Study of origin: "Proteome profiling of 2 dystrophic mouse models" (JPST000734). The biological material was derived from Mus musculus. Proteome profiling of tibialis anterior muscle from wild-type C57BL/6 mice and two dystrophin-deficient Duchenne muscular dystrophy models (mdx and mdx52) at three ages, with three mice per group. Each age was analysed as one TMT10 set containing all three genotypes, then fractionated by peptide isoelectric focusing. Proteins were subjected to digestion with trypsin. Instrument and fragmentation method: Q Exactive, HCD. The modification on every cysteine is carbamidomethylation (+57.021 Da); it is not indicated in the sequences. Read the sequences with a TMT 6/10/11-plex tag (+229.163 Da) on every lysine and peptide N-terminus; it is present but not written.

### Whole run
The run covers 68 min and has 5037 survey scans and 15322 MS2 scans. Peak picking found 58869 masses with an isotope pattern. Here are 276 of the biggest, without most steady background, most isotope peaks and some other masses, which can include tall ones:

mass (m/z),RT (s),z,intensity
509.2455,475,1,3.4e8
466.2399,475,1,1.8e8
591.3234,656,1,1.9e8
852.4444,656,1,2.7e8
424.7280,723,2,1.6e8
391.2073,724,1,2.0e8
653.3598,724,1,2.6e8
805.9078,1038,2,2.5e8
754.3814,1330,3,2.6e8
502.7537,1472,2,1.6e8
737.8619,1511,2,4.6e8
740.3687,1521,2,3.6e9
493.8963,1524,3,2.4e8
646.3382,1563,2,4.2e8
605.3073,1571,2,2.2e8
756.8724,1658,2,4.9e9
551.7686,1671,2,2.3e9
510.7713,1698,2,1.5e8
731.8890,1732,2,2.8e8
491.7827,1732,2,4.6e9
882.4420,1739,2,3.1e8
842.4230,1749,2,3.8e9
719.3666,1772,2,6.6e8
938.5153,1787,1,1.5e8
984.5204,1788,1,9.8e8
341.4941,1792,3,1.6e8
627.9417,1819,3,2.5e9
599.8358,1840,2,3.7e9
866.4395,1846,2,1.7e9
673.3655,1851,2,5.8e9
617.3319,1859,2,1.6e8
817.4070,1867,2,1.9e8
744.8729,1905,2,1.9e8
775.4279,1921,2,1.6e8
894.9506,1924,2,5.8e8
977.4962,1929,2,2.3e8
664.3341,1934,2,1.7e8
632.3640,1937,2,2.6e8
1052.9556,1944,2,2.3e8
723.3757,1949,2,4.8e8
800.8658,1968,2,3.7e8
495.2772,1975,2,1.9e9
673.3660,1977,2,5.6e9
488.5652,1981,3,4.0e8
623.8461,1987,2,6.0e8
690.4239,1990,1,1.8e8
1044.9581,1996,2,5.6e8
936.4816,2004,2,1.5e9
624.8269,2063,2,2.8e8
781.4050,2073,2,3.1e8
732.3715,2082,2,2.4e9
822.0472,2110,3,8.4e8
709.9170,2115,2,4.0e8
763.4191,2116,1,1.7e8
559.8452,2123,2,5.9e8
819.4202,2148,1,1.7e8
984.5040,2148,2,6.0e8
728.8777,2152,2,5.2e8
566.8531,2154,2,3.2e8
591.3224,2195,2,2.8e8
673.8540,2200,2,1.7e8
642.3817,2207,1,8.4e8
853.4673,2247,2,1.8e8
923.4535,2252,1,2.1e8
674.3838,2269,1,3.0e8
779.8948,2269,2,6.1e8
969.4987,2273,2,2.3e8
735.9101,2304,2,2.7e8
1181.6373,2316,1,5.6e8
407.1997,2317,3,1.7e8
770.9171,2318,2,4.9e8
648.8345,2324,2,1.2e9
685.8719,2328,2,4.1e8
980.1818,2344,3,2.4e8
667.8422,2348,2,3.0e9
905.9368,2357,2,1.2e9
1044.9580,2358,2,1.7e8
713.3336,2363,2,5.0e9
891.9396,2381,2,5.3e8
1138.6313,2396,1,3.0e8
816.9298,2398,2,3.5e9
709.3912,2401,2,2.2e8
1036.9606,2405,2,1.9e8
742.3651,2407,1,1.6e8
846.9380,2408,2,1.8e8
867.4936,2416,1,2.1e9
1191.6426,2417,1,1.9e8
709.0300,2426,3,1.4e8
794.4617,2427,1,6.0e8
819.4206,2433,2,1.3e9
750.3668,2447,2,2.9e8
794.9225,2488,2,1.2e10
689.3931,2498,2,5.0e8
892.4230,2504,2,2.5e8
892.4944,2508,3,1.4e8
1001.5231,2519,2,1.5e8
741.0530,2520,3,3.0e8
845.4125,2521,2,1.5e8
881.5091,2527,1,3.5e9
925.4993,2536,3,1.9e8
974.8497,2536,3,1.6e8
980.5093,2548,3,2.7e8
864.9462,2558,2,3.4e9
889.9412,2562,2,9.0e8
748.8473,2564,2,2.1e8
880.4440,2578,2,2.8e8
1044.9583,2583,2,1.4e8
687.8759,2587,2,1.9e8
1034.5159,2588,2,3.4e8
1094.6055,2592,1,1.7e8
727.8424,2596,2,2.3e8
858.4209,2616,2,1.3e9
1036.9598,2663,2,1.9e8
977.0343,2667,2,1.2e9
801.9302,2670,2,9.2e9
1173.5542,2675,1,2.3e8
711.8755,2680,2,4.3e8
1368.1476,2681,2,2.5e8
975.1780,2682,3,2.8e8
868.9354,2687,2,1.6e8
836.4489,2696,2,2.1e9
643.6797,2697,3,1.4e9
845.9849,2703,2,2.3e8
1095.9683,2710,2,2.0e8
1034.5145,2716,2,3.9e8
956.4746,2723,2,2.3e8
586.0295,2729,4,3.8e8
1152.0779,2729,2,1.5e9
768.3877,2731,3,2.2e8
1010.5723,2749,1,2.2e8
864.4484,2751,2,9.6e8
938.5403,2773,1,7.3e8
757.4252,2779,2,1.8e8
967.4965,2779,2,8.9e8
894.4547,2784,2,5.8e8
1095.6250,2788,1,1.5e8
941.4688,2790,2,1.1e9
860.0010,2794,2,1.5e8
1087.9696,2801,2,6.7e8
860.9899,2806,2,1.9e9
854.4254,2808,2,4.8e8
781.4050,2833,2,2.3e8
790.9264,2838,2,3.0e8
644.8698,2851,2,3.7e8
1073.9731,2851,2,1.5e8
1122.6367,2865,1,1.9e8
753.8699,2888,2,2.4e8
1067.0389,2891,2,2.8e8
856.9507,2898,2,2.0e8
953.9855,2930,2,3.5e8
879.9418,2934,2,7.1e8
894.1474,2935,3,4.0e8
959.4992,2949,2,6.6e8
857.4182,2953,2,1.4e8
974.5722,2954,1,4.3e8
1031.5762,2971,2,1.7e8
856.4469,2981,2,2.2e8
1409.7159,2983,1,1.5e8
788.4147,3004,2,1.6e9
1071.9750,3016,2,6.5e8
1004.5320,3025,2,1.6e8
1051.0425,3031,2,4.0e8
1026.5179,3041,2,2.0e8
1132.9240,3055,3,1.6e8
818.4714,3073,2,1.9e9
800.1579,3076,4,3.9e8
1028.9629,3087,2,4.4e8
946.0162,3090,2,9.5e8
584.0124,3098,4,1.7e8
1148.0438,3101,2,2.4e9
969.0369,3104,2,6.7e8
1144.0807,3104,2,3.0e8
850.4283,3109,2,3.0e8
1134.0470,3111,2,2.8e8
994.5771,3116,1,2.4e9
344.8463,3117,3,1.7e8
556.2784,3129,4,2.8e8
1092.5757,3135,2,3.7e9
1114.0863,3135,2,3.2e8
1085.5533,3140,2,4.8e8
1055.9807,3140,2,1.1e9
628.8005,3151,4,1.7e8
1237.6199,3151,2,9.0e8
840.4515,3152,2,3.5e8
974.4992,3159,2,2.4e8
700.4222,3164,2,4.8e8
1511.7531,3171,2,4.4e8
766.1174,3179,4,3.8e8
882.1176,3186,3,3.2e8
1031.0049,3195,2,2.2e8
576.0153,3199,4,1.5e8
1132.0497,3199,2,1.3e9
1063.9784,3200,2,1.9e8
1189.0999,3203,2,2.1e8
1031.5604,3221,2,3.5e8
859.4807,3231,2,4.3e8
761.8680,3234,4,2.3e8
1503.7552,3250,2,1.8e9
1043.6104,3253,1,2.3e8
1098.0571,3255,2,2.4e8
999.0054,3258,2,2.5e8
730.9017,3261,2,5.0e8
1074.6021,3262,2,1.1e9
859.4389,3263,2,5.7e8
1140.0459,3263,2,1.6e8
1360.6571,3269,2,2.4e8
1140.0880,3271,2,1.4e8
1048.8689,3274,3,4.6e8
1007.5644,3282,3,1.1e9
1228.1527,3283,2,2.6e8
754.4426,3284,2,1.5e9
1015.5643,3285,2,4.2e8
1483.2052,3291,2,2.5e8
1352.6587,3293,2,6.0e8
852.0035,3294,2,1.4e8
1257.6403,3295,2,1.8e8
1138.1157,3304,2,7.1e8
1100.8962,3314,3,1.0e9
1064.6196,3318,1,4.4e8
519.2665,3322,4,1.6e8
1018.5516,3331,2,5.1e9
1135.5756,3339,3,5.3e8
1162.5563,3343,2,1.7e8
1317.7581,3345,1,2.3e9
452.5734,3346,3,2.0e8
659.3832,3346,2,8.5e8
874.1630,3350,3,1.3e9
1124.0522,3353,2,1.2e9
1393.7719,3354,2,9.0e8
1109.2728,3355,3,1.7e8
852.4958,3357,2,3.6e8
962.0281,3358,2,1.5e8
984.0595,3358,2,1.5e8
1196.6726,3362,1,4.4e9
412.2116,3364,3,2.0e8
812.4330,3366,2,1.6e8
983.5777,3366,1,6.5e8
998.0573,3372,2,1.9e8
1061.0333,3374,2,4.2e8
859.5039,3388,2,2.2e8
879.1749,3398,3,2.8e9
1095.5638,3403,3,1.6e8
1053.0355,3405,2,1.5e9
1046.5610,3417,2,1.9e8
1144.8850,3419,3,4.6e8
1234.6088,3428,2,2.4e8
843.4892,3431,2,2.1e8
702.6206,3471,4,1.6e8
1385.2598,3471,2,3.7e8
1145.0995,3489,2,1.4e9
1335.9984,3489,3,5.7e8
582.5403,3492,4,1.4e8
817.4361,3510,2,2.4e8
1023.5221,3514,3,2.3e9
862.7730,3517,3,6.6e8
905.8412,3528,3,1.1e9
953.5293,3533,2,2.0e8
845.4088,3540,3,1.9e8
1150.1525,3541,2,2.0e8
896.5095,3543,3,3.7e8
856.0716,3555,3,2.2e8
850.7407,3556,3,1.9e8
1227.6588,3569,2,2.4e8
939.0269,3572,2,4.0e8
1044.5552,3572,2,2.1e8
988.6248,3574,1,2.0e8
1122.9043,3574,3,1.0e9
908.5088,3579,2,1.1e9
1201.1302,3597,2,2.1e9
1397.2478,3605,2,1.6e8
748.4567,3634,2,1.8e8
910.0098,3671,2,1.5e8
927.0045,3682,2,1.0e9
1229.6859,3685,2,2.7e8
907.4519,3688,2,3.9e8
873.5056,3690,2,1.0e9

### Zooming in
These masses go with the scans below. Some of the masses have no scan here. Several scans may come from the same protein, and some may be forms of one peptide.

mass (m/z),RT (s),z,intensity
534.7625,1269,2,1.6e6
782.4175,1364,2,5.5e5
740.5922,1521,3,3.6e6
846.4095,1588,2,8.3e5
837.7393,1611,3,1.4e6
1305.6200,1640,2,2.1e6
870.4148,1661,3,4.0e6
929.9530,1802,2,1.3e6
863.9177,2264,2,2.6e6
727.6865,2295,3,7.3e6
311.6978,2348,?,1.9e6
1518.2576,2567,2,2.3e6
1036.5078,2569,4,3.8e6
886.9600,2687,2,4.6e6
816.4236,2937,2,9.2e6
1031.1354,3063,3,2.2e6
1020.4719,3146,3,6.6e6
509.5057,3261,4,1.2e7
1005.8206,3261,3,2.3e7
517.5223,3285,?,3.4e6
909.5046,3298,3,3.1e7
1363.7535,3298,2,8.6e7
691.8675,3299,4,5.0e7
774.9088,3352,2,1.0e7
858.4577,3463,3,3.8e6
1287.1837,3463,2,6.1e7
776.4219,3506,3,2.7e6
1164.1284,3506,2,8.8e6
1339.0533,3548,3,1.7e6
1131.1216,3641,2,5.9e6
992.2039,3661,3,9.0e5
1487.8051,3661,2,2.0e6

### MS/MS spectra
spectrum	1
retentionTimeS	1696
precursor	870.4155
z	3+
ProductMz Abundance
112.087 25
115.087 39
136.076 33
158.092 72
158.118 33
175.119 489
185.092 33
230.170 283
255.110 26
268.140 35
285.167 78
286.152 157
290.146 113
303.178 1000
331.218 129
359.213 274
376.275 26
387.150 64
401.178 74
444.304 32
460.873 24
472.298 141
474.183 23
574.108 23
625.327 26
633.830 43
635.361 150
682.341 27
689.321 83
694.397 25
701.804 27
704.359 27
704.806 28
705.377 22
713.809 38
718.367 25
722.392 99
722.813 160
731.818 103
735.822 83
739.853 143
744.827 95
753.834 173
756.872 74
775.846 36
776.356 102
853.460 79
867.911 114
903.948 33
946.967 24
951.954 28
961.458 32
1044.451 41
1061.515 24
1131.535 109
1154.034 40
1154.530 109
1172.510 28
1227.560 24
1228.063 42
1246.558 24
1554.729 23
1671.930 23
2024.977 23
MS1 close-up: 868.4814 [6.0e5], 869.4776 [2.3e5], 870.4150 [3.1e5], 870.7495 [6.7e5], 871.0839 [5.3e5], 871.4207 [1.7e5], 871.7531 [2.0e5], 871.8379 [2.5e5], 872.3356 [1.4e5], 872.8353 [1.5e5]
Interpretation: ELYSPSGERDDAGQVSPSSDQR
Match confidence: 99%
Alternatives: n/a
Fragment ions:
* 303.178 = y2
* 175.119 = y1
* 230.170 = intact tag
* 359.213 = b1
* 286.152 = y2-NH3
* 635.361 = b3
* 739.853 = b11²⁺
* 472.298 = b2
* 331.218 = a1
* 867.911 = b14²⁺
* 1131.535 = y11
* 776.356 = y7
* 722.392 = b4
* 689.321 = y6
* 285.167 = y2-H2O
* 401.178 = y3-NH3
* 158.092 = y1-NH3
* 387.150 = internal PSSD
* 1154.034 = b20²⁺
* 185.092 = internal SP
* 136.076 = immonium Y
* 444.304 = a2
* 951.954 = b16-H2O²⁺
* 682.341 = b10²⁺
* 112.087 = immonium R-NH3
* 694.397 = a4
* 1246.558 = y12

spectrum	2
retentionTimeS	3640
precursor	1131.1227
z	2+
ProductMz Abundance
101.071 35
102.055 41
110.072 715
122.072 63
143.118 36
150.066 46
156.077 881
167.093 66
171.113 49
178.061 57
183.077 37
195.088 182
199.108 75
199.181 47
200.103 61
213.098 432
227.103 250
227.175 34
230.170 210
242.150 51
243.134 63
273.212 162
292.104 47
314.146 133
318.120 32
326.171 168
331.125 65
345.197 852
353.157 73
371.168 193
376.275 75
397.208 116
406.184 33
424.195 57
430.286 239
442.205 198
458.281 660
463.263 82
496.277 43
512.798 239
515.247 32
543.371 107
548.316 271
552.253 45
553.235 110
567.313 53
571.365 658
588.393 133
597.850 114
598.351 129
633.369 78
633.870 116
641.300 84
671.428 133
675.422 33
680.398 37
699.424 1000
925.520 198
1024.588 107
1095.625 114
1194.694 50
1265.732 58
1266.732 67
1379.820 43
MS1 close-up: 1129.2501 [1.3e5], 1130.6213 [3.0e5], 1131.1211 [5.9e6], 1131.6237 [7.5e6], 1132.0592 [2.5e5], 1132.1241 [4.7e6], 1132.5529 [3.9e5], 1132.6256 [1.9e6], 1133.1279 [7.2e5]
Interpretation: DLLQPEVAVALLEAQAGTGH
Match confidence: 99%
Alternatives: n/a
Fragment ions:
* 699.424 = b4
* 156.077 = y1
* 345.197 = b1
* 110.072 = immonium H
* 458.281 = b2
* 571.365 = b3
* 213.098 = y2
* 227.103 = internal PE
* 430.286 = a2
* 230.170 = intact tag
* 442.205 = y5
* 925.520 = b6
* 371.168 = y4
* 195.088 = y2-H2O
* 326.171 = internal PEV
* 671.428 = a4
* 314.146 = y3
* 397.208 = internal PEVA
* 1095.625 = b8
* 553.235 = y6-NH3
* 543.371 = a3
* 1024.588 = b7
* 641.300 = y7
* 199.108 = internal PE-CO
* 353.157 = y4-H2O
* 1266.732 = b10 M+1
* 243.134 = internal LE
* 200.103 = internal AQ
* 1265.732 = b10
* 424.195 = y5-H2O
* 567.313 = internal PEVAVA
* 242.150 = internal LQ
* 1194.694 = b9
* 171.113 = internal VA
* 199.181 = internal LL-CO
* 552.253 = y6-H2O
* 496.277 = internal PEVAV
* 102.055 = immonium E
* 143.118 = internal VA-CO
* 101.071 = immonium Q
* 227.175 = internal LL

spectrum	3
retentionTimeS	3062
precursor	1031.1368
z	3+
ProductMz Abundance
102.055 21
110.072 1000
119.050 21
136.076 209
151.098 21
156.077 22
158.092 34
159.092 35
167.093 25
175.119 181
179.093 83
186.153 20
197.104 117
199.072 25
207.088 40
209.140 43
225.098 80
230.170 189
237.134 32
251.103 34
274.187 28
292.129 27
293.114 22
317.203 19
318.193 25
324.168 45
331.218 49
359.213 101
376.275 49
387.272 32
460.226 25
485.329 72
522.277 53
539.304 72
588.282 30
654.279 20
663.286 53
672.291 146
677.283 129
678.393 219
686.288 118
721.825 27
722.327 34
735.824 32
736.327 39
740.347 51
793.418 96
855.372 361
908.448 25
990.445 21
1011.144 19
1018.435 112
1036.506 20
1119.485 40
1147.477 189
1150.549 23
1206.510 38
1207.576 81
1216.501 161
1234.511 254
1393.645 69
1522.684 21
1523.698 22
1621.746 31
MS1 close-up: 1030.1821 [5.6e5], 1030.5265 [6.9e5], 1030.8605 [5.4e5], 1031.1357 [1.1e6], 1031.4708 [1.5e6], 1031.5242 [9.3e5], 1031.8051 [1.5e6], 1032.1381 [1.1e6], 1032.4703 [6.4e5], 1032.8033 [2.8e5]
Interpretation: EYW(diox)DYESHVVEWGNQDDYQLVR
Match confidence: 90%
Alternatives: n/a
Fragment ions:
* 110.072 = immonium H
* 855.372 = b4
* 1234.511 = b7
* 678.393 = y5
* 136.076 = immonium Y
* 1147.477 = b6
* 230.170 = intact tag
* 175.119 = y1
* 1216.501 = b7-H2O
* 677.283 = b8-H2O²⁺
* 686.288 = b8²⁺
* 197.104 = internal SH-CO
* 1018.435 = b5
* 359.213 = b1
* 793.418 = y6
* 1207.576 = y10
* 225.098 = internal SH
* 1393.645 = y11
* 522.277 = b2
* 740.347 = b3
* 331.218 = a1
* 324.168 = internal SHV
* 209.140 = internal HV-CO
* 1119.485 = a6
* 207.088 = internal SH-H2O
* 736.327 = b9²⁺ M+1
* 1206.510 = a7
* 159.092 = immonium W
* 158.092 = y1-NH3
* 237.134 = internal HV
* 387.272 = y3
* 735.824 = b9²⁺
* 274.187 = y2
* 292.129 = internal YQ
* 908.448 = y7
* 1150.549 = y9
* 1523.698 = y12 M+1
* 293.114 = internal YE
* 102.055 = immonium E
* 990.445 = a5
* 1522.684 = y12
* 1036.506 = y8

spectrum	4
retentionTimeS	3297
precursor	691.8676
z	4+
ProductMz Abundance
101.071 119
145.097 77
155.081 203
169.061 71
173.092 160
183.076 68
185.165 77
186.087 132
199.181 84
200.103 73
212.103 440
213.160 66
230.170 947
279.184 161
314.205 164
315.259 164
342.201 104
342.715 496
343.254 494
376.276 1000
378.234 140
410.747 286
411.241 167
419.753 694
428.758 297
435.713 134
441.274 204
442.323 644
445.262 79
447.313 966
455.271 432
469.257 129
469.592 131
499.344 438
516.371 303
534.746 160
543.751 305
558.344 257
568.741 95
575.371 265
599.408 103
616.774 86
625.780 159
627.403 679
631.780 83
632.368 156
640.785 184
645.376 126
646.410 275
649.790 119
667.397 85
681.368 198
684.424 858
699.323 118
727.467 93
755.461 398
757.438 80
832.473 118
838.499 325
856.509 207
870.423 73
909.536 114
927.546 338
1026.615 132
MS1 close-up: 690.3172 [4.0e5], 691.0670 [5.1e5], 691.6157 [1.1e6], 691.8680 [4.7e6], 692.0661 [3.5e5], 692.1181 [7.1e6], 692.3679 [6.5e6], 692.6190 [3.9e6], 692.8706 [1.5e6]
Interpretation: LVGQGATAVLLDVPDSEGEAQAK and a calcium ion in place of two protons (+37.947 Da), position not fixed by the fragments
Match confidence: 90%
Alternatives: n/a
Fragment ions:
* 376.276 = y1
* 447.313 = y2
* 230.170 = intact tag
* 684.424 = b5
* 627.403 = b4
* 442.323 = b2
* 343.254 = b1
* 499.344 = b3
* 755.461 = b6
* 927.546 = b8
* 838.499 = b7-H2O
* 543.751 = y8²⁺
* 646.410 = y4
* 575.371 = y3
* 558.344 = y3-NH3
* 856.509 = b7
* 441.274 = internal VLLD
* 155.081 = internal AT-H2O
* 640.785 = y10-H2O²⁺
* 315.259 = a1
* 173.092 = internal AT
* 534.746 = y8-H2O²⁺
* 435.713 = y6²⁺
* 1026.615 = b9
* 186.087 = internal GQ
* 649.790 = y10²⁺
* 101.071 = immonium Q
* 699.323 = y11²⁺
* 909.536 = b8-H2O
* 342.201 = internal LLD
* 599.408 = a4
* 727.467 = a6
* 667.397 = b5-NH3
* 185.165 = internal VL-CO
* 145.097 = internal AT-CO
* 200.103 = internal AQ
* 870.423 = y6
* 213.160 = internal VL

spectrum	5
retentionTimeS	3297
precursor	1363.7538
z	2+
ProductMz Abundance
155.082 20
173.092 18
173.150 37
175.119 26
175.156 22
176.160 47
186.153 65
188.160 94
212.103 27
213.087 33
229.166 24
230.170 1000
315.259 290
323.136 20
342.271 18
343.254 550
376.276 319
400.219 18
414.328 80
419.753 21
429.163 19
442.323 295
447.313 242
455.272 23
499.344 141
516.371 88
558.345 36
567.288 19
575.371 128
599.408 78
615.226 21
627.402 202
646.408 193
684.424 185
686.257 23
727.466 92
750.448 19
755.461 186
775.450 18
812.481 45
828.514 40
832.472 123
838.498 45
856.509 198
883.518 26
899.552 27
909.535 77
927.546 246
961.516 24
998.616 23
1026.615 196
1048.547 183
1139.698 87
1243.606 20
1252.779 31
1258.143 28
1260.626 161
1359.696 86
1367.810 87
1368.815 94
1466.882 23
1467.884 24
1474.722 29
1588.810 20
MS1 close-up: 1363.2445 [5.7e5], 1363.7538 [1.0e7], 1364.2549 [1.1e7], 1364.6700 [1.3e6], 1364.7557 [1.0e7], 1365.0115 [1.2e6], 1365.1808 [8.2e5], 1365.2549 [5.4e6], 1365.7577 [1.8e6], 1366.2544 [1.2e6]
Compared with scan 4, the neutral mass is about 37.95 Da lighter. Recurring here: that scan's b6, b7, b8, b9, y1, y2, y3 and y4. Moved by the same mass: that scan's y6 to 832.472.
Interpretation: LVGQGATAVLLDVPDSEGEAQAK
Match confidence: 99%
Alternatives: n/a
Fragment ions:
* 230.170 = intact tag
* 343.254 = b1
* 376.276 = y1
* 442.323 = b2
* 315.259 = a1
* 927.546 = b8
* 447.313 = y2
* 627.402 = b4
* 856.509 = b7
* 1026.615 = b9
* 646.408 = y4
* 755.461 = b6
* 684.424 = b5
* 1048.547 = y8
* 1260.626 = y10
* 499.344 = b3
* 575.371 = y3
* 832.472 = y6
* 1368.815 = b12 M+1
* 727.466 = a6
* 1367.810 = b12
* 1139.698 = b10
* 1359.696 = y11
* 414.328 = a2
* 599.408 = a4
* 909.535 = b8-H2O
* 838.498 = b7-H2O
* 828.514 = a7
* 558.345 = y3-NH3
* 213.087 = internal PD
* 1252.779 = b11
* 1474.722 = y12
* 899.552 = a8
* 961.516 = y7
* 1467.884 = b13 M+1
* 1466.882 = b13
* 998.616 = a9
* 615.226 = internal PDSEGE
* 155.082 = internal AT-H2O
* 1243.606 = y10-NH3
* 429.163 = internal PDSE
* 775.450 = y5
* 173.092 = internal AT

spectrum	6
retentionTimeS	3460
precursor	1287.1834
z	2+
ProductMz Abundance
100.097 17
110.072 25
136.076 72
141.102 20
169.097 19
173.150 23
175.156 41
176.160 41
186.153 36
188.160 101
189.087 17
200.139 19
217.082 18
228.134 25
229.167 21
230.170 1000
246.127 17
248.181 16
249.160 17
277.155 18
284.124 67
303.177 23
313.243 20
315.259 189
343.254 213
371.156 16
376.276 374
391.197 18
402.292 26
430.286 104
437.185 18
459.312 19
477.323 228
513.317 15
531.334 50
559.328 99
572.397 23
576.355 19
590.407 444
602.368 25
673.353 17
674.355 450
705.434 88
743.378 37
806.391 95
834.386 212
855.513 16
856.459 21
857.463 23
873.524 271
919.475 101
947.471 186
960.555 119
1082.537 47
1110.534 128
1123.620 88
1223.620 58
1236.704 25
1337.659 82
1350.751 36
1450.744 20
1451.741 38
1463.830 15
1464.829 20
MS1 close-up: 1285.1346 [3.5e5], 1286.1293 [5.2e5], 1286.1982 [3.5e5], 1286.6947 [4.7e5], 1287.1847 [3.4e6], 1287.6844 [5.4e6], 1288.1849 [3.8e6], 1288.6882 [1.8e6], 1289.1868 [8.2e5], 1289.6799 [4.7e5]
Interpretation: ISEDCLYLNIYSPADLTK
Match confidence: 99%
Alternatives: n/a
Fragment ions:
* 230.170 = intact tag
* 674.355 = b4
* 590.407 = y3
* 376.276 = y1
* 873.524 = y6
* 477.323 = y2
* 343.254 = b1
* 834.386 = b5
* 315.259 = a1
* 947.471 = b6
* 1110.534 = b7
* 960.555 = y7
* 430.286 = b2
* 919.475 = a6
* 559.328 = b3
* 806.391 = a5
* 705.434 = y4
* 1123.620 = y8
* 1337.659 = b9
* 136.076 = immonium Y
* 284.124 = internal PAD
* 1223.620 = b8
* 531.334 = a3
* 1082.537 = a7
* 1350.751 = y10
* 402.292 = a2
* 1236.704 = y9
* 228.134 = internal LN
* 572.397 = y3-H2O
* 1464.829 = y11 M+1
* 141.102 = internal PA-CO
* 1450.744 = b10
* 200.139 = internal LN-CO
* 169.097 = internal PA
* 459.312 = y2-H2O
* 217.082 = internal SE
* 391.197 = internal YLN
* 437.185 = internal CLY
* 277.155 = internal LY
* 249.160 = internal LY-CO
* 189.087 = internal SE-CO
* 855.513 = y6-H2O
* 371.156 = internal SPAD
* 1463.830 = y11

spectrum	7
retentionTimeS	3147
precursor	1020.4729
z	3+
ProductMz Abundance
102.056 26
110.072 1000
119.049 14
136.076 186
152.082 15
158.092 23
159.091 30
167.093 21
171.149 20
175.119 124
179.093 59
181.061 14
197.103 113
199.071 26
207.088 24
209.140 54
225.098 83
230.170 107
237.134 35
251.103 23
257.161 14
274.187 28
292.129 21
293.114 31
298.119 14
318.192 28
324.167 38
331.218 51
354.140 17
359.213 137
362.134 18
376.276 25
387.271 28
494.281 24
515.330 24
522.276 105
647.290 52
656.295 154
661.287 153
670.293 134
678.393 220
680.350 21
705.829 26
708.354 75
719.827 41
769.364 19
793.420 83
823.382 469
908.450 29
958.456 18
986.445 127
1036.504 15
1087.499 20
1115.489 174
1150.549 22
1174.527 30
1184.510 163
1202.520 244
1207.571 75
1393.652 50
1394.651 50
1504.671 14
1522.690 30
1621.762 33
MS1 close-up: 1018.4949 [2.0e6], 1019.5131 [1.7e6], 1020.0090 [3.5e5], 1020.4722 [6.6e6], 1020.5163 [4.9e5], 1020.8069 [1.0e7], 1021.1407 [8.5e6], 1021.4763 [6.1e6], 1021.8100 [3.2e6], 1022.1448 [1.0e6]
Against scan 3, this peptide measures about 31.99 Da lighter. Recurring here: scan 3's y5, y6, y7, y8, y9, y10, y11 and y12. Moved by the same mass: scan 3's b3 to 708.354, b4 to 823.382, b5 to 986.445, b6 to 1115.489, b7 to 1202.520.
Interpretation: EYWDYESHVVEWGNQDDYQLVR
Match confidence: 99%
Alternatives: n/a
Fragment ions:
* 110.072 = immonium H
* 823.382 = b4
* 1202.520 = b7
* 678.393 = y5
* 136.076 = immonium Y
* 1115.489 = b6
* 1184.510 = b7-H2O
* 661.287 = b8-H2O²⁺
* 359.213 = b1
* 670.293 = b8²⁺
* 986.445 = b5
* 175.119 = y1
* 197.103 = internal SH-CO
* 230.170 = intact tag
* 522.276 = b2
* 793.420 = y6
* 225.098 = internal SH
* 708.354 = b3
* 1207.571 = y10
* 209.140 = internal HV-CO
* 331.218 = a1
* 1394.651 = y11 M+1
* 1393.652 = y11
* 719.827 = b9²⁺
* 324.167 = internal SHV
* 237.134 = internal HV
* 1621.762 = y13
* 293.114 = internal YE
* 1174.527 = a7
* 159.091 = immonium W
* 1522.690 = y12
* 908.450 = y7
* 274.187 = y2
* 387.271 = y3
* 102.056 = immonium E
* 494.281 = a2
* 207.088 = internal SH-H2O
* 515.330 = y4
* 158.092 = y1-NH3
* 1150.549 = y9
* 292.129 = internal YQ
* 1087.499 = a6
* 769.364 = b10²⁺
* 958.456 = a5
* 354.140 = internal ESH
* 1036.504 = y8
* 1504.671 = y12-H2O
* 257.161 = y2-NH3

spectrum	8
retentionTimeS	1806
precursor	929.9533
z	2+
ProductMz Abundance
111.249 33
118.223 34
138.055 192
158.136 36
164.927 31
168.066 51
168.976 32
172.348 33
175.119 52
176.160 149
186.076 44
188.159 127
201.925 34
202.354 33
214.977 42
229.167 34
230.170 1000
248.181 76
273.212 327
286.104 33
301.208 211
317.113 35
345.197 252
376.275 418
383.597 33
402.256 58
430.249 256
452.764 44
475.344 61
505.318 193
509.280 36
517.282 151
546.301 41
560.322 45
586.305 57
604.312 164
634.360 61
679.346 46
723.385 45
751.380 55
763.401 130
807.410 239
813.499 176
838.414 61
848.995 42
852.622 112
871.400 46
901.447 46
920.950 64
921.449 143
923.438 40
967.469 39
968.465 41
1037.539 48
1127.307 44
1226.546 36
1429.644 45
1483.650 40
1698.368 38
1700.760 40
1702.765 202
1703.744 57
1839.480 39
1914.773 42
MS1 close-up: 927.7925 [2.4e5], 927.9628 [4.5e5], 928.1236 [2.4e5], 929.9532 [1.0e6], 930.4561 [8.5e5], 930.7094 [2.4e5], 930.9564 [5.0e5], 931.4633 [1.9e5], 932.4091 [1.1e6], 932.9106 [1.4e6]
Interpretation: AESSFSEEEEEK
Match confidence: 99%
Alternatives: n/a
Fragment ions:
* 230.170 = intact tag
* 376.275 = y1
* 273.212 = a1
* 430.249 = b2
* 301.208 = b1
* 505.318 = y2
* 604.312 = b4
* 517.282 = b3
* 763.401 = y4
* 920.950 = parent-H2O²⁺
* 634.360 = y3
* 838.414 = b6
* 402.256 = a2
* 586.305 = b4-H2O
* 751.380 = b5
* 723.385 = a5
* 1429.644 = y10

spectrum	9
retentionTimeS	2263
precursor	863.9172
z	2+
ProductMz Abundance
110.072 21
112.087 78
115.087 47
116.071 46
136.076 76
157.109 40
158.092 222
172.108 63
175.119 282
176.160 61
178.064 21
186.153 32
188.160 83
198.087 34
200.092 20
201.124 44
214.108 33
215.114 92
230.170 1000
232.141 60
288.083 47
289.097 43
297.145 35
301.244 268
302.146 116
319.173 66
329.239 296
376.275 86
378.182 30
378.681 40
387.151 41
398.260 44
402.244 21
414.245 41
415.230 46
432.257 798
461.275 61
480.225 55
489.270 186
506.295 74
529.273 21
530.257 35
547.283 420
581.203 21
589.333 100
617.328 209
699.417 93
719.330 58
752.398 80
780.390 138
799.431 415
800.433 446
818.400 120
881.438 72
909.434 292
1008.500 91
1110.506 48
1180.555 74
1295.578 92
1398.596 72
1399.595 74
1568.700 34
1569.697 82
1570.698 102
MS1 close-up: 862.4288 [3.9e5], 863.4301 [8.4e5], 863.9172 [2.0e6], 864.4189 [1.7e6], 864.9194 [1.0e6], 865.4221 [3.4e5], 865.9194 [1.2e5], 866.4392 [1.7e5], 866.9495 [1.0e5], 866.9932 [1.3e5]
Interpretation: VCQYEVGDDLSGR
Match confidence: 99%
Alternatives: n/a
Fragment ions:
* 230.170 = intact tag
* 432.257 = y4
* 547.283 = y5
* 329.239 = b1
* 909.434 = b5
* 175.119 = y1
* 301.244 = a1
* 158.092 = y1-NH3
* 617.328 = b3
* 489.270 = b2
* 780.390 = b4
* 818.400 = y8
* 302.146 = y3-NH3
* 589.333 = a3
* 1295.578 = b9
* 215.114 = y2-NH3
* 1008.500 = b6
* 752.398 = a4
* 112.087 = immonium R-NH3
* 136.076 = immonium Y
* 1399.595 = y12 M+1
* 1180.555 = b8
* 1398.596 = y12
* 881.438 = a5
* 319.173 = y3
* 461.275 = a2
* 232.141 = y2
* 719.330 = y7
* 1110.506 = y10
* 288.083 = internal GDD
* 415.230 = y4-NH3
* 201.124 = internal LS
* 289.097 = internal CQ
* 387.151 = internal VGDD
* 414.245 = y4-H2O
* 157.109 = y1-H2O
* 530.257 = y5-NH3
* 529.273 = y5-H2O
* 581.203 = internal CQYE

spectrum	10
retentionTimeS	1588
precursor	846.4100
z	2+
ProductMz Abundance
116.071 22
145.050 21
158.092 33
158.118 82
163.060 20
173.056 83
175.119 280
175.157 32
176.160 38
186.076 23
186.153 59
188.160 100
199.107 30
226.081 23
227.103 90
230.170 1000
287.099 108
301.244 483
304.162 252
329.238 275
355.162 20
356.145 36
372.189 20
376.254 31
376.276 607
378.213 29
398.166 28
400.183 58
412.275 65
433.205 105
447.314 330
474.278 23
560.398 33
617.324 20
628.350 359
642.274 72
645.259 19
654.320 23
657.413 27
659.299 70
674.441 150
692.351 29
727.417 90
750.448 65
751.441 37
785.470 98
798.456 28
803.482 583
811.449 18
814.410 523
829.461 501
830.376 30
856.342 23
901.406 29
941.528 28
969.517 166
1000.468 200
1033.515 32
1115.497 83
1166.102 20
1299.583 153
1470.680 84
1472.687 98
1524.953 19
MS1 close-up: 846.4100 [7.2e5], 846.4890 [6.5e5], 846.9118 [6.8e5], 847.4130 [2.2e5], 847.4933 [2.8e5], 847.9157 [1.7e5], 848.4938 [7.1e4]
Interpretation: VM(ox)TDVAGNPEEER
Match confidence: 99%
Alternatives: n/a
Fragment ions:
* 230.170 = intact tag
* 814.410 = parent-CH4SO²⁺
* 301.244 = a1
* 628.350 = b4-CH4SO
* 175.119 = y1
* 329.238 = b1
* 304.162 = y2
* 1000.468 = y9
* 969.517 = b8-CH4SO
* 1299.583 = y12-CH4SO
* 433.205 = y3
* 727.417 = b5-CH4SO
* 1115.497 = y10
* 642.274 = y5-NH3
* 659.299 = y5
* 412.275 = b2-CH4SO
* 356.145 = internal PEE
* 158.092 = y1-NH3
* 1033.515 = b8
* 692.351 = b4
* 901.406 = y8
* 798.456 = b6-CH4SO
* 398.166 = internal GNPE

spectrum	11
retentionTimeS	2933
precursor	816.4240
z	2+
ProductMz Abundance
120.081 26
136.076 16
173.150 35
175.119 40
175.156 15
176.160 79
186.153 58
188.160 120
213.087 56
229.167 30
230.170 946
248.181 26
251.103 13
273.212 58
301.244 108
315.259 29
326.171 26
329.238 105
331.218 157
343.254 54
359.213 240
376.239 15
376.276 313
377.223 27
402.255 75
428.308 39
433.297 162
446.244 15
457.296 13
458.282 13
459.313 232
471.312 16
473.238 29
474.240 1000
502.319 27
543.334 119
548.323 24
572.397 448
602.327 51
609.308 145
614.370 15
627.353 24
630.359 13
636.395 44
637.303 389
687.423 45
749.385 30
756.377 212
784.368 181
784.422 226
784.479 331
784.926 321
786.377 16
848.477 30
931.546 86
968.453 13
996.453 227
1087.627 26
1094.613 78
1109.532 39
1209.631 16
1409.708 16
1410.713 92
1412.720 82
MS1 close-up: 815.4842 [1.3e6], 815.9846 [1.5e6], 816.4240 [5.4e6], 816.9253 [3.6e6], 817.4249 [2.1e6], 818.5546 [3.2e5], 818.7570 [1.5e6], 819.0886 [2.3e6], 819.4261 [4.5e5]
Interpretation: EDYFPDLM(ox)K
Match confidence: 99%
Alternatives: n/a
Fragment ions:
* 474.240 = b2
* 230.170 = intact tag
* 572.397 = y3-CH4SO
* 637.303 = b3
* 784.479 = y5-CH4SO
* 784.926 = parent-CH4SO²⁺ M+1
* 376.276 = y1
* 359.213 = b1
* 459.313 = y2-CH4SO
* 996.453 = b6
* 784.422 = parent-CH4SO²⁺
* 756.377 = a4
* 784.368 = b4
* 331.218 = a1
* 609.308 = a3
* 931.546 = y6-CH4SO
* 1094.613 = y7-CH4SO
* 687.423 = y4-CH4SO
* 636.395 = y3
* 1109.532 = b7
* 848.477 = y5
* 473.238 = internal FPDL
* 326.171 = internal PDL
* 120.081 = immonium F
* 136.076 = immonium Y
* 1209.631 = y8-CH4SO
* 446.244 = a2
* 968.453 = a6

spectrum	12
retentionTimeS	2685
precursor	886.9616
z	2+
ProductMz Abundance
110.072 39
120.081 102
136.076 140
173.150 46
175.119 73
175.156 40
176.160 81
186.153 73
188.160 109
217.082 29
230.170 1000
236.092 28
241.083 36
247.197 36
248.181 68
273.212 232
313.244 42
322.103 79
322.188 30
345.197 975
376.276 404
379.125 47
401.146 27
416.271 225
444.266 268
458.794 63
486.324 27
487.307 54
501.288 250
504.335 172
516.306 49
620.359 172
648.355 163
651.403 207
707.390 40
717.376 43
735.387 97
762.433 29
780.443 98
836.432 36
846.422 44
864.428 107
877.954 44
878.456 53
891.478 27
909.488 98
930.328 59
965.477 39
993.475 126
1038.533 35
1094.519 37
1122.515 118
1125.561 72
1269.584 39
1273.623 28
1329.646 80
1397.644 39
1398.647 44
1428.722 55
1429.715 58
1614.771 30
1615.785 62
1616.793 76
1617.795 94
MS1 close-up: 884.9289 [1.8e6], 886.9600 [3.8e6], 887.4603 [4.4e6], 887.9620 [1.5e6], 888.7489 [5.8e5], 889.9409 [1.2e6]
Interpretation: DVGFSEEEFQK
Match confidence: 99%
Alternatives: n/a
Fragment ions:
* 230.170 = intact tag
* 345.197 = b1
* 376.276 = y1
* 444.266 = b2
* 501.288 = b3
* 416.271 = a2
* 651.403 = y3
* 620.359 = a4
* 504.335 = y2
* 648.355 = b4
* 993.475 = b7
* 1122.515 = b8
* 864.428 = b6
* 120.081 = immonium F
* 780.443 = y4
* 909.488 = y5
* 735.387 = b5
* 1329.646 = y9
* 1125.561 = y7
* 1429.715 = y10 M+1
* 1428.722 = y10
* 487.307 = y2-NH3
* 878.456 = parent-H2O²⁺ M+1
* 1398.647 = b10 M+1
* 846.422 = b6-H2O
* 877.954 = parent-H2O²⁺
* 717.376 = b5-H2O
* 707.390 = a5
* 1269.584 = b9
* 1397.644 = b10
* 965.477 = a7
* 1094.519 = a8
* 836.432 = a6
* 1038.533 = y6
* 217.082 = internal SE
* 762.433 = y4-H2O
* 486.324 = y2-H2O
* 891.478 = y5-H2O

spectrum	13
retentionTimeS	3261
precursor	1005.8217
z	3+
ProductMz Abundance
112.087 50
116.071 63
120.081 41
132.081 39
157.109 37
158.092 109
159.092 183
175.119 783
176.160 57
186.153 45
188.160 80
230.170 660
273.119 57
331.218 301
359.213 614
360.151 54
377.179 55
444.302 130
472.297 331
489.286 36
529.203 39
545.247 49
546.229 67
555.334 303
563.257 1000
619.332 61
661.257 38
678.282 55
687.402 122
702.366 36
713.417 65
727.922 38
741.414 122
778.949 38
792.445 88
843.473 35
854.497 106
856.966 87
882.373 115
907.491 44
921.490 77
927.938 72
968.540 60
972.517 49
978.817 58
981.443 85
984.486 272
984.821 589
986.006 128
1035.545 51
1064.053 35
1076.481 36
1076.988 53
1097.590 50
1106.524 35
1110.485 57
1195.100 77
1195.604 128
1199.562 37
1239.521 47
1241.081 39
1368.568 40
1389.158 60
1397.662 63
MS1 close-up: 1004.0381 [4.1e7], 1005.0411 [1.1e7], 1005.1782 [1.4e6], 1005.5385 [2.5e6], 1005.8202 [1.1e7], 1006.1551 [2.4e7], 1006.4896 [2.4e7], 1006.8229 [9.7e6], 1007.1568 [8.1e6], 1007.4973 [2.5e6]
Interpretation: ELM(ox)WLNEKEEEEVGFDWSDR
Match confidence: 99%
Alternatives: n/a
Fragment ions:
* 563.257 = y4
* 175.119 = y1
* 230.170 = intact tag
* 359.213 = b1
* 984.821 = parent-CH4SO³⁺ M+1
* 472.297 = b2
* 555.334 = b3-CH4SO
* 331.218 = a1
* 984.486 = parent-CH4SO³⁺
* 159.092 = immonium W
* 444.302 = a2
* 741.414 = b4-CH4SO
* 882.373 = y7
* 158.092 = y1-NH3
* 854.497 = b5-CH4SO
* 981.443 = y8
* 927.938 = y13²⁺
* 546.229 = y4-NH3
* 619.332 = b3
* 968.540 = b6-CH4SO
* 273.119 = y2-NH3
* 1110.485 = y9
* 377.179 = y3
* 678.282 = y5
* 360.151 = y3-NH3
* 112.087 = immonium R-NH3
* 1097.590 = b7-CH4SO
* 545.247 = y4-H2O
* 1239.521 = y10
* 120.081 = immonium F
* 1368.568 = y11
* 661.257 = y5-NH3
* 157.109 = y1-H2O

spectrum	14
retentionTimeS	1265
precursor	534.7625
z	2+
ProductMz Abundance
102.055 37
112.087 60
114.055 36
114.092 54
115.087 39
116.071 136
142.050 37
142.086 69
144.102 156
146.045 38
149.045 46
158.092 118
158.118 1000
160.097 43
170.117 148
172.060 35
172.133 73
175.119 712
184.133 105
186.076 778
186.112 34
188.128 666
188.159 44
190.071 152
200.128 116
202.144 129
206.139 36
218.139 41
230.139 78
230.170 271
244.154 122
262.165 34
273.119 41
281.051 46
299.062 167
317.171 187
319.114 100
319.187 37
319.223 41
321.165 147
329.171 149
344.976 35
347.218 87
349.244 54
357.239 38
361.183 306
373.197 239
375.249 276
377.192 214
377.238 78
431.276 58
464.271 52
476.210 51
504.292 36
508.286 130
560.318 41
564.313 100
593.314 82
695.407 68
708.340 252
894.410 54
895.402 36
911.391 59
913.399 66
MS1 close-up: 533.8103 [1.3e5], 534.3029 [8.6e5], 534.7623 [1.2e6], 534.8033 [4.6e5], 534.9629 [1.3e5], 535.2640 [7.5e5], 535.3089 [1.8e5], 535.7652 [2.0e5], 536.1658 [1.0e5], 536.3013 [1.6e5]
Interpretation: FSEDADR
Match confidence: 95%
Alternatives: n/a
Fragment ions:
* 175.119 = y1
* 361.183 = y3
* 230.170 = intact tag
* 708.340 = b4
* 158.092 = y1-NH3
* 593.314 = b3
* 377.238 = b1
* 112.087 = immonium R-NH3
* 349.244 = a1
* 894.410 = b6
* 464.271 = b2
* 476.210 = y4
* 273.119 = y2-NH3
* 102.055 = immonium E

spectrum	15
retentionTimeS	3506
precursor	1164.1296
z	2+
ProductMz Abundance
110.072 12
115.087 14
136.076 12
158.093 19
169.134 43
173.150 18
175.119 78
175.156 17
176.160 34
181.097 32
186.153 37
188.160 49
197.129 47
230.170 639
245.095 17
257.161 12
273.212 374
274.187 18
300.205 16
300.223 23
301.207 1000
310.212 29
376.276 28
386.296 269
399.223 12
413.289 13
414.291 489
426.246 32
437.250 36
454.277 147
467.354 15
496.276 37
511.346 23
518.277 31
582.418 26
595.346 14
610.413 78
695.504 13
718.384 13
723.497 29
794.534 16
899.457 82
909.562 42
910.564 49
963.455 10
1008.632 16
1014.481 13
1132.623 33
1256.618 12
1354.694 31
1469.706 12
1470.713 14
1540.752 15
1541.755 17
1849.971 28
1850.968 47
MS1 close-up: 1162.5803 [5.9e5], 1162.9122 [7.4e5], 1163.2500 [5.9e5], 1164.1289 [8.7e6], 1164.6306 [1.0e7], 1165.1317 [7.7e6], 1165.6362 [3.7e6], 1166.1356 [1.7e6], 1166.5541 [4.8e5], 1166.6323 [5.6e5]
Interpretation: AIPVLADVLQDTSQEPM(ox)VR
Match confidence: 99%
Alternatives: n/a
Fragment ions:
* 301.207 = b1
* 230.170 = intact tag
* 414.291 = b2
* 273.212 = a1
* 386.296 = a2
* 454.277 = y4-CH4SO
* 899.457 = y8-CH4SO
* 610.413 = b4
* 175.119 = y1
* 1850.968 = y17-CH4SO M+1
* 197.129 = internal PV
* 169.134 = internal PV-CO
* 909.562 = b7
* 496.276 = internal PVLAD
* 518.277 = y4
* 1354.694 = y12-CH4SO
* 723.497 = b5
* 310.212 = internal IPV
* 1849.971 = y17-CH4SO
* 582.418 = a4
* 511.346 = b3
* 158.093 = y1-NH3
* 274.187 = y2
* 245.095 = internal PM(ox)
* 1541.755 = y14-CH4SO M+1
* 1008.632 = b8
* 794.534 = b6
* 1540.752 = y14-CH4SO
* 595.346 = internal PVLADV
* 1014.481 = y9-CH4SO
* 695.504 = a5
* 399.223 = internal VLAD
* 257.161 = y2-NH3
* 963.455 = y8

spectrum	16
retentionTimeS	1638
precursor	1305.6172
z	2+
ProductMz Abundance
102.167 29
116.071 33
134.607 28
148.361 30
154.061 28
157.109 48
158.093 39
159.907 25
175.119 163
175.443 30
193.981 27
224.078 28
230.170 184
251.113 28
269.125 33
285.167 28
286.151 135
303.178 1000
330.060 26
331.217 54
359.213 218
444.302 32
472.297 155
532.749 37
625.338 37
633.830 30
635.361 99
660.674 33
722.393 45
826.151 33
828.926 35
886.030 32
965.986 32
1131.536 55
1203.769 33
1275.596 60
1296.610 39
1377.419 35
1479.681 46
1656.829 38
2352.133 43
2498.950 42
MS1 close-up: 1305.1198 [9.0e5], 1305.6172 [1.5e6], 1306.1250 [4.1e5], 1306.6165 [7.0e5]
Interpretation: ELYSPSGERDDAGQVSPSSDQR via the M+1 peak
Match confidence: 90%
Alternatives: n/a
Fragment ions:
* 303.178 = y2
* 359.213 = b1
* 230.170 = intact tag
* 175.119 = y1
* 472.297 = b2
* 286.151 = y2-NH3
* 635.361 = b3
* 1131.536 = y11
* 331.217 = a1
* 157.109 = y1-H2O
* 722.393 = b4
* 1296.610 = parent-NH3²⁺
* 158.093 = y1-NH3
* 444.302 = a2
* 285.167 = y2-H2O

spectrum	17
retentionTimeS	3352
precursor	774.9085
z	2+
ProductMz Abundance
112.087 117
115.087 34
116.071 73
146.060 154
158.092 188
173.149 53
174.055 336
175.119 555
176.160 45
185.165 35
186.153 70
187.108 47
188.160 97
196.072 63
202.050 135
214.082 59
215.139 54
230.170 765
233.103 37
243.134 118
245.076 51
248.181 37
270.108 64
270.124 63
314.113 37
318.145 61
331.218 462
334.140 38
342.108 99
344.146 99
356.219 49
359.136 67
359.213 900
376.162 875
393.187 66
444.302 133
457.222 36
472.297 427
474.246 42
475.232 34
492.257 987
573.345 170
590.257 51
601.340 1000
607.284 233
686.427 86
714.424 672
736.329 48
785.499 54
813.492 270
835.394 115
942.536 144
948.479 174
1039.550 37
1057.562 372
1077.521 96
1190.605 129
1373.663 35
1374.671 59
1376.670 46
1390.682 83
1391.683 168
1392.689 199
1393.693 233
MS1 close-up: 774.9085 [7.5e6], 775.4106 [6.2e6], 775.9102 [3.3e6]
Interpretation: ELELVEDVW(diox)R
Match confidence: 90%
Alternatives: n/a
Fragment ions:
* 601.340 = b3
* 492.257 = y3
* 359.213 = b1
* 376.162 = y2-NH3
* 230.170 = intact tag
* 714.424 = b4
* 175.119 = y1
* 331.218 = a1
* 472.297 = b2
* 1057.562 = b7
* 813.492 = b5
* 607.284 = y4
* 158.092 = y1-NH3
* 948.479 = y7
* 573.345 = a3
* 942.536 = b6
* 444.302 = a2
* 1190.605 = y9
* 243.134 = internal LE
* 112.087 = immonium R-NH3
* 835.394 = y6
* 344.146 = internal VED
* 1077.521 = y8
* 686.427 = a4
* 393.187 = y2
* 318.145 = internal VW(diox)
* 785.499 = a5
* 215.139 = internal LE-CO
* 245.076 = internal ED
* 590.257 = y4-NH3
* 356.219 = internal LEL
* 736.329 = y5
* 474.246 = y3-H2O
* 1039.550 = b7-H2O
* 475.232 = y3-NH3

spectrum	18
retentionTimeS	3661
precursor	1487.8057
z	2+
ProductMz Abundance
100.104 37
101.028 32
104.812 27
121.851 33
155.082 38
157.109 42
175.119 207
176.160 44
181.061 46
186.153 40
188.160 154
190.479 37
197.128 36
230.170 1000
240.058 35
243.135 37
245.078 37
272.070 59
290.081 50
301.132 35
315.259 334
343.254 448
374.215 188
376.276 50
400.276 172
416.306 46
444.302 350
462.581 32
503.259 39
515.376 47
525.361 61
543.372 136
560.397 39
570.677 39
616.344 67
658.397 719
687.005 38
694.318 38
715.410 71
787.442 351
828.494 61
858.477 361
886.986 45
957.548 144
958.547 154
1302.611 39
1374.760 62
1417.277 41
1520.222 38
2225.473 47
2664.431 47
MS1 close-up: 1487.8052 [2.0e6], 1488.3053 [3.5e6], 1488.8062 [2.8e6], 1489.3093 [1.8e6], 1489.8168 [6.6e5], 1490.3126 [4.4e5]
Interpretation: LTVDEAVQCELITSSSALLVLEAQR
Match confidence: 99%
Alternatives: n/a
Fragment ions:
* 230.170 = intact tag
* 658.397 = b4
* 343.254 = b1
* 858.477 = b6
* 787.442 = b5
* 444.302 = b2
* 315.259 = a1
* 175.119 = y1
* 374.215 = y3
* 958.547 = b7 M+1
* 957.548 = b7
* 543.372 = b3
* 715.410 = y6
* 616.344 = y5
* 1374.760 = y13
* 828.494 = y7
* 525.361 = b3-H2O
* 272.070 = internal CE-H2O
* 290.081 = internal CE
* 515.376 = a3
* 416.306 = a2
* 157.109 = y1-H2O
* 503.259 = y4
* 243.135 = internal EL
* 245.078 = internal DE

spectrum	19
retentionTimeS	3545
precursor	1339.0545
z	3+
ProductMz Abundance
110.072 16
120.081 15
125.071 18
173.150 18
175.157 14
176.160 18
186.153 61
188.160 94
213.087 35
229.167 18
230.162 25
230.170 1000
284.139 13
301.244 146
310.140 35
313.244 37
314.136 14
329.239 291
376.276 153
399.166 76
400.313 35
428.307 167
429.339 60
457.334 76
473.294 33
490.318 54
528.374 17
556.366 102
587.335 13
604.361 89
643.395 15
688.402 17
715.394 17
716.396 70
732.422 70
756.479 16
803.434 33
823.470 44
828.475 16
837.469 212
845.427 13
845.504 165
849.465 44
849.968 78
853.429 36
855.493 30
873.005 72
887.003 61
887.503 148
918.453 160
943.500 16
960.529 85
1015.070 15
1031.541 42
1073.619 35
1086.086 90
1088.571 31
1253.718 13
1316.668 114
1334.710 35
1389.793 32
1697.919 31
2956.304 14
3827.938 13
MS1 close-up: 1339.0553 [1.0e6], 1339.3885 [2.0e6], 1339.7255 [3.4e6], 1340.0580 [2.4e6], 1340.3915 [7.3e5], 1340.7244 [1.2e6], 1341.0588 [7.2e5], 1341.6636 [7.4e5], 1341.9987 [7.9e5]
Interpretation: VVQCSDLGLDKVPWDFPPDTTLLDLQNNK
Match confidence: 99%
Alternatives: n/a
Fragment ions:
* 230.170 = intact tag
* 329.239 = b1
* 837.469 = b11²⁺
* 428.307 = b2
* 845.504 = y5
* 918.453 = b6
* 376.276 = y1
* 301.244 = a1
* 1316.668 = b10
* 556.366 = b3
* 1086.086 = b15²⁺
* 604.361 = y3
* 960.529 = y6
* 849.968 = y13²⁺ M+1
* 399.166 = internal PWD
* 457.334 = internal KV
* 732.422 = y4
* 716.396 = b4
* 887.003 = b12²⁺
* 429.339 = internal KV-CO
* 490.318 = y2
* 849.465 = y13²⁺
* 1031.541 = b7
* 1073.619 = y7
* 310.140 = internal PPD
* 213.087 = internal PD
* 400.313 = a2
* 473.294 = y2-NH3
* 803.434 = b5
* 1088.571 = b8
* 1697.919 = y13
* 528.374 = a3
* 715.394 = y4-NH3
* 688.402 = a4
* 828.475 = y5-NH3
* 943.500 = y6-NH3
* 643.395 = internal GLDK
* 120.081 = immonium F
* 314.136 = internal PDT
* 284.139 = internal PW
* 587.335 = y3-NH3

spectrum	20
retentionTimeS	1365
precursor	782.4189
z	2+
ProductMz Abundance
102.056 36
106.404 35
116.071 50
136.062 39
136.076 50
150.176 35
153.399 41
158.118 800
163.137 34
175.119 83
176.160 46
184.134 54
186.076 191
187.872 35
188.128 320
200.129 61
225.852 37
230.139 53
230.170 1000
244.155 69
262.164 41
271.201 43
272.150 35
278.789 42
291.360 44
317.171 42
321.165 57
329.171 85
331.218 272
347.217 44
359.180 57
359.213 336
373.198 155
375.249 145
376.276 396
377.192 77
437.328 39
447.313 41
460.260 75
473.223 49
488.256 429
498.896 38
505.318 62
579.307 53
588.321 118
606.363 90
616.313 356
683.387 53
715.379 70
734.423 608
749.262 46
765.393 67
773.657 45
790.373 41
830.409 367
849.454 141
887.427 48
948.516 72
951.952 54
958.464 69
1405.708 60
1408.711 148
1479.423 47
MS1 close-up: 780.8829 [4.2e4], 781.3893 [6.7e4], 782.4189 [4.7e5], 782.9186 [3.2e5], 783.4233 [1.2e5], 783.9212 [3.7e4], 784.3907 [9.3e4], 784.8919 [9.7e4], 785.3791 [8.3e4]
Interpretation: EEQVDGATEK
Match confidence: 99%
Alternatives: n/a
Fragment ions:
* 230.170 = intact tag
* 734.423 = y5
* 488.256 = b2
* 376.276 = y1
* 830.409 = b5
* 616.313 = b3
* 359.213 = b1
* 331.218 = a1
* 849.454 = y6
* 588.321 = a3
* 606.363 = y3
* 460.260 = a2
* 948.516 = y7
* 715.379 = b4
* 958.464 = b7
* 505.318 = y2
* 887.427 = b6
* 102.056 = immonium E

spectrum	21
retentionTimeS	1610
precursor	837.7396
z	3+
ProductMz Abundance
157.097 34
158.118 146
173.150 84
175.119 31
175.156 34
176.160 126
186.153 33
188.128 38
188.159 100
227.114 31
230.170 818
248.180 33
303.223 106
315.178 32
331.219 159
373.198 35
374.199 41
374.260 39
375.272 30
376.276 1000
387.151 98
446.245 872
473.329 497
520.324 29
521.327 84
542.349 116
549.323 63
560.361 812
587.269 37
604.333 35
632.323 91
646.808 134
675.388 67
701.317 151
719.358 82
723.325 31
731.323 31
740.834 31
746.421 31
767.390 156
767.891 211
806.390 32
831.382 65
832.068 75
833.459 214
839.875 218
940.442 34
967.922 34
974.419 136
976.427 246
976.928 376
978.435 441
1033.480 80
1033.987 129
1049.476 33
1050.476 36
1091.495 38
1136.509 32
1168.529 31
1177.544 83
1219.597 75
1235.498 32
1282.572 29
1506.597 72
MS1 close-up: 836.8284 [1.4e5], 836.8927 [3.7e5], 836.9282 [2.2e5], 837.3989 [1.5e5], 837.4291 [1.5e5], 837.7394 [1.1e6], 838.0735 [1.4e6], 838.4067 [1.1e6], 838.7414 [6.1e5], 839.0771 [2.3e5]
Interpretation: TDWSSGDASRPSSDSADSPK
Match confidence: 99%
Alternatives: n/a
Fragment ions:
* 376.276 = y1
* 446.245 = b2
* 230.170 = intact tag
* 560.361 = y3
* 473.329 = y2
* 978.435 = b7
* 976.928 = b17²⁺ M+1
* 976.427 = b17²⁺
* 839.875 = b14²⁺
* 833.459 = y6
* 767.891 = y13²⁺ M+1
* 331.219 = b1
* 767.390 = y13²⁺
* 646.808 = b10²⁺
* 1033.987 = y18²⁺ M+1
* 542.349 = y3-H2O
* 303.223 = a1
* 387.151 = internal PSSD
* 632.323 = b3
* 719.358 = b4
* 1033.480 = y18²⁺
* 1219.597 = y10
* 832.068 = parent-NH3³⁺
* 675.388 = y4
* 1050.476 = b8 M+1
* 604.333 = a3
* 940.442 = y17²⁺
* 967.922 = b17-NH3²⁺
* 1049.476 = b8
* 806.390 = b5
* 1136.509 = b9
* 315.178 = internal ASR
* 746.421 = y5

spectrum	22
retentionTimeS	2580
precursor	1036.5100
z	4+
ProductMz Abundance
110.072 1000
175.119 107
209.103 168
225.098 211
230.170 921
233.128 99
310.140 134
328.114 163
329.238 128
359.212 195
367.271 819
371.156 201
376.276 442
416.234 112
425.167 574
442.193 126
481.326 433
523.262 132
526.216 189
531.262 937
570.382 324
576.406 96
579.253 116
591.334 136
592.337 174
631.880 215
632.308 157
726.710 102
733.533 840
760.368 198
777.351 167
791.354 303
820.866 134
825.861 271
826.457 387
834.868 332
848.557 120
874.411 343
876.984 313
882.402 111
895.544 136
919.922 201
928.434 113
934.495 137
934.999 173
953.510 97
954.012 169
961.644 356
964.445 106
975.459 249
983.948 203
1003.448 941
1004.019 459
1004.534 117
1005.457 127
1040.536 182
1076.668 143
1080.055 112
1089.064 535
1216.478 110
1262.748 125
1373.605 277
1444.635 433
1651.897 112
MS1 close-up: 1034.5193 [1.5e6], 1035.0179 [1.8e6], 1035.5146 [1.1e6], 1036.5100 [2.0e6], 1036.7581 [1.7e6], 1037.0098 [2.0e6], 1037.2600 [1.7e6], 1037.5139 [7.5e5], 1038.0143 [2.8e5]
Interpretation: EGDTQNEPSGEAHSLGQPPDDTPYEWDLDKK
Match confidence: 99%
Alternatives: n/a
Fragment ions:
* 110.072 = immonium H
* 1003.448 = b7
* 531.262 = b3
* 230.170 = intact tag
* 733.533 = y2
* 367.271 = y2²⁺
* 425.167 = internal PPDD
* 1089.064 = y14²⁺
* 376.276 = y1
* 481.326 = y4²⁺
* 1444.635 = b12
* 826.457 = y9²⁺
* 961.644 = y4
* 874.411 = b6
* 834.868 = b14²⁺
* 876.984 = y10²⁺
* 791.354 = b13²⁺
* 1373.605 = b11
* 825.861 = b14-H2O²⁺
* 975.459 = a7
* 631.880 = y6²⁺
* 225.098 = internal HS
* 983.948 = b17²⁺
* 919.922 = b16²⁺
* 371.156 = internal EPSG
* 760.368 = b5
* 359.212 = b1
* 526.216 = internal PPDDT
* 1040.536 = y13²⁺
* 934.999 = y11²⁺ M+1
* 209.103 = internal AH
* 328.114 = internal PDD
* 632.308 = b4
* 1076.668 = y5
* 934.495 = y11²⁺
* 310.140 = internal PPD
* 442.193 = internal PSGEA
* 1262.748 = y6
* 848.557 = y3
* 579.253 = internal PSGEAH
* 1651.897 = y9
* 416.234 = b2
* 1080.055 = y14-H2O²⁺
* 882.402 = b15-H2O²⁺

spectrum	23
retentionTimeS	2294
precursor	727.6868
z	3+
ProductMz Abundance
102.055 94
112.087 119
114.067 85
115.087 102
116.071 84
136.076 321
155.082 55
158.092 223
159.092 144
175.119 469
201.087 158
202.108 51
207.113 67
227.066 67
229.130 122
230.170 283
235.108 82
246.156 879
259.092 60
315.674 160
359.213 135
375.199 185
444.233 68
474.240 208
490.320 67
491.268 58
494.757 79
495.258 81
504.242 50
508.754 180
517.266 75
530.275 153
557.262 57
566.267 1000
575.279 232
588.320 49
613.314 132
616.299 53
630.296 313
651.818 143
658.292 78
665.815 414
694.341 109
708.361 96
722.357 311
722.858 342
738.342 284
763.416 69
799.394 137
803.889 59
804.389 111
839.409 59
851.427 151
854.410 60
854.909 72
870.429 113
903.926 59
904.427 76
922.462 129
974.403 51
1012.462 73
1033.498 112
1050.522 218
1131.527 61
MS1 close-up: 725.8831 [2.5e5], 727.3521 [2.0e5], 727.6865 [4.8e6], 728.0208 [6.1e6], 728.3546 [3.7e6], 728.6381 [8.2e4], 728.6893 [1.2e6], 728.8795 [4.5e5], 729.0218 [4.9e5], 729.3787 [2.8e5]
Interpretation: EDRWAEDQALYAEEAR
Match confidence: 99%
Alternatives: n/a
Fragment ions:
* 566.267 = b7²⁺
* 246.156 = y2
* 175.119 = y1
* 665.815 = b9²⁺
* 722.858 = b10²⁺ M+1
* 136.076 = immonium Y
* 630.296 = b8²⁺
* 722.357 = b10²⁺
* 738.342 = y6
* 230.170 = intact tag
* 575.279 = y5
* 158.092 = y1-NH3
* 1050.522 = y9
* 474.240 = b2
* 375.199 = y3
* 508.754 = b6²⁺
* 315.674 = b3²⁺
* 201.087 = internal AE
* 851.427 = y7
* 159.092 = immonium W
* 799.394 = b4-NH3
* 359.213 = b1
* 613.314 = b3-NH3
* 922.462 = y8
* 229.130 = y2-NH3
* 112.087 = immonium R-NH3
* 870.429 = b5-NH3
* 1033.498 = y9-NH3
* 804.389 = b11²⁺ M+1
* 102.055 = immonium E
* 235.108 = internal YA
* 904.427 = b13²⁺ M+1
* 854.909 = y14²⁺ M+1
* 444.233 = b5²⁺
* 207.113 = internal YA-CO
* 1131.527 = b7
* 259.092 = internal EE
* 854.410 = y14²⁺
* 839.409 = b12²⁺
* 903.926 = b13²⁺
* 803.889 = b11²⁺
* 504.242 = y4

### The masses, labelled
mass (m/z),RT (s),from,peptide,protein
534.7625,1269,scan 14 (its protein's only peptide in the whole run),FSEDADR,Rab3gap2 (rests on one peptide)
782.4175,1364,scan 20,EEQVDGATEK,Dst
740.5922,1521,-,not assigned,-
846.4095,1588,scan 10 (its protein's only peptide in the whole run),VM(ox)TDVAGNPEEER,Smarcd3 (rests on one peptide)
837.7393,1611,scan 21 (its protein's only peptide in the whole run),TDWSSGDASRPSSDSADSPK,Arhgef12 (rests on one peptide)
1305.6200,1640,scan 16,ELYSPSGERDDAGQVSPSSDQR via the M+1 peak,Synm
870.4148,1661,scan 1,ELYSPSGERDDAGQVSPSSDQR,Synm
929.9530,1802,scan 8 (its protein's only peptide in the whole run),AESSFSEEEEEK,Commd10 (rests on one peptide)
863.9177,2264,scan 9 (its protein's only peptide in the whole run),VCQYEVGDDLSGR,Sptan1 (rests on one peptide)
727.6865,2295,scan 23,EDRWAEDQALYAEEAR,Synm
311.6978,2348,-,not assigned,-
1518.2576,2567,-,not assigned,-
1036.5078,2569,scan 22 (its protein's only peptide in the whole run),EGDTQNEPSGEAHSLGQPPDDTPYEWDLDKK,Htatsf1 (rests on one peptide)
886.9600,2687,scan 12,DVGFSEEEFQK,Rilpl1
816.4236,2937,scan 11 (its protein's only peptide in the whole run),EDYFPDLM(ox)K,Setd3 (rests on one peptide)
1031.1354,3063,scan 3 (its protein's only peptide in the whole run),EYW(diox)DYESHVVEWGNQDDYQLVR,Csnk2a1 (rests on one peptide)
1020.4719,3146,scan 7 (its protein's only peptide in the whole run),EYWDYESHVVEWGNQDDYQLVR,Csnk2a1 (rests on one peptide)
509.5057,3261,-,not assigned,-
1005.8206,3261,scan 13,ELM(ox)WLNEKEEEEVGFDWSDR,Plec
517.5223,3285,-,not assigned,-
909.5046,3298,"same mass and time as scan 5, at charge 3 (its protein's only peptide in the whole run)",LVGQGATAVLLDVPDSEGEAQAK,Hsd17b10 (rests on one peptide)
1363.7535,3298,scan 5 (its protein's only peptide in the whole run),LVGQGATAVLLDVPDSEGEAQAK,Hsd17b10 (rests on one peptide)
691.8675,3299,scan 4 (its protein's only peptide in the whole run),LVGQGATAVLLDVPDSEGEAQAK + a calcium ion in place of two protons (+37.947 Da) (site open),Hsd17b10 (rests on one peptide)
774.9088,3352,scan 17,ELELVEDVW(diox)R,Rilpl1
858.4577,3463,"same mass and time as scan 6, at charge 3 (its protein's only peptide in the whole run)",ISEDCLYLNIYSPADLTK,Ces1c (rests on one peptide)
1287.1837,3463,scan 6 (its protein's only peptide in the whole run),ISEDCLYLNIYSPADLTK,Ces1c (rests on one peptide)
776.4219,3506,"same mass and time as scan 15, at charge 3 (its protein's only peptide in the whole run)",AIPVLADVLQDTSQEPM(ox)VR,Dohh (rests on one peptide)
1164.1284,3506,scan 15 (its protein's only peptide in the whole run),AIPVLADVLQDTSQEPM(ox)VR,Dohh (rests on one peptide)
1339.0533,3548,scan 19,VVQCSDLGLDKVPWDFPPDTTLLDLQNNK,Dcn
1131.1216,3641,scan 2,DLLQPEVAVALLEAQAGTGH,Plec
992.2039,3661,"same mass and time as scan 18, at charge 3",LTVDEAVQCELITSSSALLVLEAQR,Dst
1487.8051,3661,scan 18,LTVDEAVQCELITSSSALLVLEAQR,Dst

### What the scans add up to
- Scans 1, 16 and 23: 2 peptides of Synemin (Synm, Q70IV5). These scans cover residues 50-65 and 1072-1093 of its 1561 residues.
- Scans 2 and 13: 2 peptides of Plectin (Plec, Q9QXS1). These scans cover residues 773-792 and 3191-3210 of its 4691 residues.
- Scans 12 and 17: 2 peptides of RILP-like protein 1 (Rilpl1, Q9JJC6). These scans cover residues 104-113 and 141-151 of its 406 residues.
- Scans 18 and 20: 2 peptides of Dystonin (Dst, Q91ZU6). These scans cover residues 1830-1854 and 5204-5213 of its 7393 residues.